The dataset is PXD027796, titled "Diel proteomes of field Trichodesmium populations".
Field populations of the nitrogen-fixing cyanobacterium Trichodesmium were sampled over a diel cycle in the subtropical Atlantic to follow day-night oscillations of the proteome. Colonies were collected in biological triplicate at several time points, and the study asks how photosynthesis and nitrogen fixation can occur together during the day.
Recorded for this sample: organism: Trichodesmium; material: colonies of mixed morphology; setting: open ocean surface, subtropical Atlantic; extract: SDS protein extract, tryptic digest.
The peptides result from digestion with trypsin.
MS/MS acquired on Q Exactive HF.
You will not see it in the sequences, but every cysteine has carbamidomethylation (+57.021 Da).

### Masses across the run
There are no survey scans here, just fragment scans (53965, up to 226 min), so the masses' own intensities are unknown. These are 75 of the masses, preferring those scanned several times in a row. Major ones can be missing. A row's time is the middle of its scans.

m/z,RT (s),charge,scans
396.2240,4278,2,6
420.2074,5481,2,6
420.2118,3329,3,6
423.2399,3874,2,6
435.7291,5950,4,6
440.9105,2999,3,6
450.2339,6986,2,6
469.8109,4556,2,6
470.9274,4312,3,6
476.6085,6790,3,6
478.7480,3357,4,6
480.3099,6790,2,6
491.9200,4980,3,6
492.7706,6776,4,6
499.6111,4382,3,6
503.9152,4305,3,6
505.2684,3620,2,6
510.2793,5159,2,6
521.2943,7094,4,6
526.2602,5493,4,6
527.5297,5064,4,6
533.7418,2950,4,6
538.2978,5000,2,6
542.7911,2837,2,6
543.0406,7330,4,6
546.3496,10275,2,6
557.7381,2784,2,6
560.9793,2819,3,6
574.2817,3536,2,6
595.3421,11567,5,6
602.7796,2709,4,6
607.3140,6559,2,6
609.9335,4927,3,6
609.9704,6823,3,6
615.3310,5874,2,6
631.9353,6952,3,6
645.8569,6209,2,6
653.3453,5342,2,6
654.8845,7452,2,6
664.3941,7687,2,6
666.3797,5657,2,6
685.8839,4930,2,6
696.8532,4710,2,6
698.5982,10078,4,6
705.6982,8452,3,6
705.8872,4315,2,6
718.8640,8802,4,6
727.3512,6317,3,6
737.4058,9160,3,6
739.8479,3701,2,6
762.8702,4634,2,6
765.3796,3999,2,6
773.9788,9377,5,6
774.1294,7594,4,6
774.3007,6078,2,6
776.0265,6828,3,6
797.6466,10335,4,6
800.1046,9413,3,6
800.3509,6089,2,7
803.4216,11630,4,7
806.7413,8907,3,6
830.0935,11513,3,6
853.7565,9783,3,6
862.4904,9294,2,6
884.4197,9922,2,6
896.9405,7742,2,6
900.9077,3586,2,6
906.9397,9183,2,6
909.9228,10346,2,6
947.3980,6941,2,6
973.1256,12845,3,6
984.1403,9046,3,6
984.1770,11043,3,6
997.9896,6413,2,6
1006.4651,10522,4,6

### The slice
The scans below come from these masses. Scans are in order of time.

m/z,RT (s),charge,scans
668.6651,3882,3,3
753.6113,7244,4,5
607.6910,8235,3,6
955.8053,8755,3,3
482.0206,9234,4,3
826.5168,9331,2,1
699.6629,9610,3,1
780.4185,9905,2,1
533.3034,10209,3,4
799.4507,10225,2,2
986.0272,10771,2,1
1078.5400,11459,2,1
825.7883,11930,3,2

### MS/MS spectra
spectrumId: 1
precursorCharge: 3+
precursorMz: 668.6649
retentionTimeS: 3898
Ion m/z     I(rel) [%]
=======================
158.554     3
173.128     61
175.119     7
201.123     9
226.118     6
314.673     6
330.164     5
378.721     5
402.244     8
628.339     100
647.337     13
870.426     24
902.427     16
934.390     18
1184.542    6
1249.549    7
Peptide: SIEM[Oxidation]GREDLSNKPENIR
ID confidence: strong, 90%
Peak annotations: 175.119 [y1], 402.244 [y3], 628.339 [y5], 314.673 [y5(2+)], 378.721 [y6(2+)], 902.427 [y15(2+)], 201.123 [b2], 330.164 [b3], 934.390 [b8], 173.128 [a2]

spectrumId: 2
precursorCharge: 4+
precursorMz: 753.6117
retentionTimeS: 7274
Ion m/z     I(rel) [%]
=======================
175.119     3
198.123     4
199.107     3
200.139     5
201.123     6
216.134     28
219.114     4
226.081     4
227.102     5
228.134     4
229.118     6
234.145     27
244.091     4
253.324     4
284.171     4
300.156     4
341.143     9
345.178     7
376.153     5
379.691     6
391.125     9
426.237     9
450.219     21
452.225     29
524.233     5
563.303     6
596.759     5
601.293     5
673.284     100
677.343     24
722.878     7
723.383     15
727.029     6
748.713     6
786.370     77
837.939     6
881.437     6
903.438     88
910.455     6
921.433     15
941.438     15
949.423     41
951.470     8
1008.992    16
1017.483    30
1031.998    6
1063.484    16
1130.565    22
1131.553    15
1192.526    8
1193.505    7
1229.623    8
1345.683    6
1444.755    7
Peptide: TREGNDLYNEMIESKVINPENLSESK selected as M+2
ID confidence: weak, 60%
Runners-up: TREGNDLYN[Deamidated]EMIESKVINPENLSESK selected as M+1 - very weak, 25%
The 1 Da shift has two readings: isotope or deamidation.
Peak annotations for the leading candidate: 234.145 [y2], 450.219 [y4], 563.303 [y5], 677.343 [y6], 903.438 [y8], 452.225 [y8(2+)], 1017.483 [y9], 1130.565 [y10], 1229.623 [y11], 1444.755 [y13], 722.878 [y13(2+)], 673.284 [b6], 786.370 [b7], 949.423 [b8], 1063.484 [b9], 1192.526 [b10], 596.759 [b10(2+)], 216.134 [y2-H2O], 345.178 [y3-H2O], 921.433 [a8], 199.107 [internal PE-CO], 200.139 [internal IN-CO], 201.123 [internal LS], 226.081 [internal NE-H2O], 227.102 [internal PE], 228.134 [internal IN], 229.118 [internal DL], 244.091 [internal NE], 341.143 [internal NPE], 723.383 [y13(2+) 13C]

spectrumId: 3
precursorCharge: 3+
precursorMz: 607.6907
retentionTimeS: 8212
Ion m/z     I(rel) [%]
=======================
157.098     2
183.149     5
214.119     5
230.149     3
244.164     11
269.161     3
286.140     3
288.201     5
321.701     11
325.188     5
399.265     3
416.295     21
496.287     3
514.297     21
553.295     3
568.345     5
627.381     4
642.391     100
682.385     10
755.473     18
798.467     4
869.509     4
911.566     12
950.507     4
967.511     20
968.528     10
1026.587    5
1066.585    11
Peptide: not identified

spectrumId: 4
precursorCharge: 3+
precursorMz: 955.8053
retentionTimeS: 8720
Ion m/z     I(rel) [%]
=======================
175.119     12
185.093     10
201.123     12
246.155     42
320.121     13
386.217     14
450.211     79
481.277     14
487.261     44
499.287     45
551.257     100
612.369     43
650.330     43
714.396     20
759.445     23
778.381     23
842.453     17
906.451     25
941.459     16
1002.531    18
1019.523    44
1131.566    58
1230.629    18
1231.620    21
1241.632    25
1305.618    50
Peptide: AAEKVIFGDAEVTTGAGNDLQQVTGM[Oxidation]AR
ID confidence: very strong, 99%
Peak annotations: 175.119 [y1], 246.155 [y2], 450.211 [y4], 551.257 [y5], 650.330 [y6], 778.381 [y7], 906.451 [y8], 1019.523 [y9], 1305.618 [y12], 499.287 [b5], 612.369 [b6], 759.445 [b7], 1002.531 [b10], 1131.566 [b11], 1230.629 [b12], 386.217 [y4-CH4SO], 487.261 [y5-CH4SO], 481.277 [b5-H2O], 201.123 [internal VT], 320.121 [internal FGD]

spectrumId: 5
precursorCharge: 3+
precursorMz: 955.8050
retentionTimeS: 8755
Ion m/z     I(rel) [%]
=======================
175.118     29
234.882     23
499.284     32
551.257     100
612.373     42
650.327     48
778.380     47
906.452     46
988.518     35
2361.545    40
The same precursor as scan 4. Shared peaks include scan 4's b5, b6, y1, y5, y6, y7 and y8.
Peptide: AAEKVIFGDAEVTTGAGNDLQQVTGM[Oxidation]AR
ID confidence: strong, 90%
Peak annotations: 175.118 [y1], 551.257 [y5], 650.327 [y6], 778.380 [y7], 906.452 [y8], 499.284 [b5], 612.373 [b6]

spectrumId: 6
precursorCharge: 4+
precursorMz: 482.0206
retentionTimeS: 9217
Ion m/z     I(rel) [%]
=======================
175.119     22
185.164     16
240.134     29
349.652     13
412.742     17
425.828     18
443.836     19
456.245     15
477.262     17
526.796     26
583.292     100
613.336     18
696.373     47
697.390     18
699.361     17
Peptide: GIDKAAGFLVEKIAEHAR
ID confidence: strong, 90%
Peak annotations: 175.119 [y1], 583.292 [y5], 696.373 [y6], 412.742 [y7(2+)], 477.262 [y8(2+)], 526.796 [y9(2+)], 613.336 [b7]

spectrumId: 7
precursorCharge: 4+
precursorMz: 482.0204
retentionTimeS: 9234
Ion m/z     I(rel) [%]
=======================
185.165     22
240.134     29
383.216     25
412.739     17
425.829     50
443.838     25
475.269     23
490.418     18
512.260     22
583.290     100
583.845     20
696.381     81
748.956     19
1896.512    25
The same precursor as scan 6 and at about the same time. Shared peaks include scan 6's y5, y6 and y7(2+).
Peptide: GIDKAAGFLVEKIAEHAR
ID confidence: strong, 90%
Peak annotations: 383.216 [y3], 512.260 [y4], 583.290 [y5], 696.381 [y6], 412.739 [y7(2+)]

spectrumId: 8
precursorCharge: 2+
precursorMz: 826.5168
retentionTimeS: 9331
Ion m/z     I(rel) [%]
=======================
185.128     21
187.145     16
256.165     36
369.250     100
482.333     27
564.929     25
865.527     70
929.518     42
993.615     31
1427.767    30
Peptide: ALAILIKPAGM[Oxidation]GLLVR
ID confidence: strong, 90%
Peak annotations: 929.518 [y9], 185.128 [b2], 256.165 [b3], 369.250 [b4], 482.333 [b5], 865.527 [y9-CH4SO], 993.615 [y10-CH4SO]

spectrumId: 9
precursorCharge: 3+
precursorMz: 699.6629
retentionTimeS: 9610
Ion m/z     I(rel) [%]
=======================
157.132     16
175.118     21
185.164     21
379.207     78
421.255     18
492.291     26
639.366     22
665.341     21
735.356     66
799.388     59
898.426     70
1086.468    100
Peptide: ALVHGPCYIGDDCFIGFR
ID confidence: very strong, 99%
Peak annotations: 175.118 [y1], 379.207 [y3], 492.291 [y4], 639.366 [y5], 799.388 [y6], 1086.468 [y9], 421.255 [b4], 735.356 [b7], 898.426 [b8], 157.132 [a2]

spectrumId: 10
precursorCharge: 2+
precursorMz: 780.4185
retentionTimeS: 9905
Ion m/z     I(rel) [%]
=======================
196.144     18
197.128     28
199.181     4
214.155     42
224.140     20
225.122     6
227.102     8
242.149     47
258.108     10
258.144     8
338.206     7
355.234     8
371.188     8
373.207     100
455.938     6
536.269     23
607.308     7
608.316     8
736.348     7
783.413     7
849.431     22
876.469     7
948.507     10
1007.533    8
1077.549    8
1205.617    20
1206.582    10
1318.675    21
Peptide: QLIQEVLEAYPEK
ID confidence: very strong, 99%
Peak annotations: 373.207 [y3], 536.269 [y4], 607.308 [y5], 736.348 [y6], 849.431 [y7], 948.507 [y8], 1077.549 [y9], 1205.617 [y10], 1318.675 [y11], 242.149 [b2], 355.234 [b3], 258.144 [y2-H2O], 224.140 [b2-H2O], 225.122 [b2-NH3], 338.206 [b3-NH3], 1007.533 [b9-NH3], 214.155 [a2], 227.102 [internal PE], 258.108 [internal QE], 371.188 [internal IQE]

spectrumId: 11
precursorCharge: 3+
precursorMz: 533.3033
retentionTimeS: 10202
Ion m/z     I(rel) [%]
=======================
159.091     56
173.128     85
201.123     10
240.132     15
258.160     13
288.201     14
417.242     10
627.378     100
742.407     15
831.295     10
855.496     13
Peptide: SLWVEKIDPIELR
ID confidence: very strong, 99%
Peak annotations: 288.201 [y2], 417.242 [y3], 627.378 [y5], 742.407 [y6], 855.496 [y7], 201.123 [b2], 173.128 [a2], 159.091 [Imm-W]

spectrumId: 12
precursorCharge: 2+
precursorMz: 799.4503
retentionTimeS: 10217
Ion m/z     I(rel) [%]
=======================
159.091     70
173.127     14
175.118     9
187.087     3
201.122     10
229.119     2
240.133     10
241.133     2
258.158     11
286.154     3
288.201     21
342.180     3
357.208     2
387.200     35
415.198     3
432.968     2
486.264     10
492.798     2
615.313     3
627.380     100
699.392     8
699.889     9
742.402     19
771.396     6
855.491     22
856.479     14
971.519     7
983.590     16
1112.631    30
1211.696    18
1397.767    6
Same neutral mass as scan 11, at another charge and at about the same time. Shared peaks include that scan's b2, y2, y5, y6 and y7.
Peptide: SLWVEKIDPIELR
ID confidence: very strong, 99%
Peak annotations: 175.118 [y1], 288.201 [y2], 627.380 [y5], 742.402 [y6], 855.491 [y7], 983.590 [y8], 1112.631 [y9], 1211.696 [y10], 1397.767 [y11], 699.392 [y11(2+)], 201.122 [b2], 387.200 [b3], 486.264 [b4], 615.313 [b5], 856.479 [b7], 971.519 [b8], 173.127 [a2], 229.119 [internal VE], 258.158 [internal WV-CO], 286.154 [internal WV], 415.198 [internal WVE], 159.091 [Imm-W], 699.889 [y11(2+) 13C]

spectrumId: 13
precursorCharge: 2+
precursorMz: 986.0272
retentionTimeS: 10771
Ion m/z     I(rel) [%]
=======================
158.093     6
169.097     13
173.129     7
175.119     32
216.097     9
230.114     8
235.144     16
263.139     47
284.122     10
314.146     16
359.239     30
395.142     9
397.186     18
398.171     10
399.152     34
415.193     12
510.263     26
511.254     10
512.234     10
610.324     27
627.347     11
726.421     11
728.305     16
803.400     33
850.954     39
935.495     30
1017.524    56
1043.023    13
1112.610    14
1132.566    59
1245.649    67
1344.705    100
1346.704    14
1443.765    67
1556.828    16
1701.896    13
Peptide: ANQTLVVLDTLTNNDAIR
ID confidence: very strong, 99%
Peak annotations: 175.119 [y1], 359.239 [y3], 803.400 [y7], 1017.524 [y9], 1132.566 [y10], 1245.649 [y11], 1344.705 [y12], 1443.765 [y13], 314.146 [b3], 415.193 [b4], 627.347 [b6], 726.421 [b7], 397.186 [b4-H2O], 398.171 [b4-NH3], 510.263 [b5-H2O], 511.254 [b5-NH3], 610.324 [b6-NH3], 158.093 [a2], 216.097 [internal TN], 230.114 [internal QT]

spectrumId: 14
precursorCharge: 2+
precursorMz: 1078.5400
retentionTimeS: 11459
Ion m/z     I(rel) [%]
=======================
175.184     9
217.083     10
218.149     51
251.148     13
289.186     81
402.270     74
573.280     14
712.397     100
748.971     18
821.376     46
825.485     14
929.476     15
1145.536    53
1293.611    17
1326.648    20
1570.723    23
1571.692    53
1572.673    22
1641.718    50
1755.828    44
Peptide: unidentified

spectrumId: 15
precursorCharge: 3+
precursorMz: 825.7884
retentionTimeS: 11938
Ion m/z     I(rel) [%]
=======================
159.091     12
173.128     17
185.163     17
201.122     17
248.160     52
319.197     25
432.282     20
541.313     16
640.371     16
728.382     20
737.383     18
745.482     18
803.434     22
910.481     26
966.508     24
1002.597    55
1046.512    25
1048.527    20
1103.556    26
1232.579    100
Peptide: VLGRDVYNEGEKLAWSIIIATK
ID confidence: very strong, 99%
Peak annotations: 248.160 [y2], 319.197 [y3], 432.282 [y4], 745.482 [y7], 1002.597 [y9], 541.313 [b5], 640.371 [b6], 803.434 [b7], 1046.512 [b9], 1103.556 [b10], 1232.579 [b11], 737.383 [b13(2+)], 728.382 [b13-H2O(2+)], 185.163 [a2], 173.128 [internal SI-CO], 201.122 [internal SI], 159.091 [Imm-W]

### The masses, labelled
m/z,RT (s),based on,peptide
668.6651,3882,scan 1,SIEM[Oxidation]GREDLSNKPENIR
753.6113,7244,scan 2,TREGNDLYNEMIESKVINPENLSESK selected as M+2 (uncertain)
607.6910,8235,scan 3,unassigned
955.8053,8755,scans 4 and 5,AAEKVIFGDAEVTTGAGNDLQQVTGM[Oxidation]AR
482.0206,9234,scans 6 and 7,GIDKAAGFLVEKIAEHAR
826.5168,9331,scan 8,ALAILIKPAGM[Oxidation]GLLVR
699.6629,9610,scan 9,ALVHGPCYIGDDCFIGFR
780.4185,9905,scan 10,QLIQEVLEAYPEK
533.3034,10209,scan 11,SLWVEKIDPIELR
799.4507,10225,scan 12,SLWVEKIDPIELR
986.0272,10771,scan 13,ANQTLVVLDTLTNNDAIR
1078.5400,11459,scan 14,unassigned
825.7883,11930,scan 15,VLGRDVYNEGEKLAWSIIIATK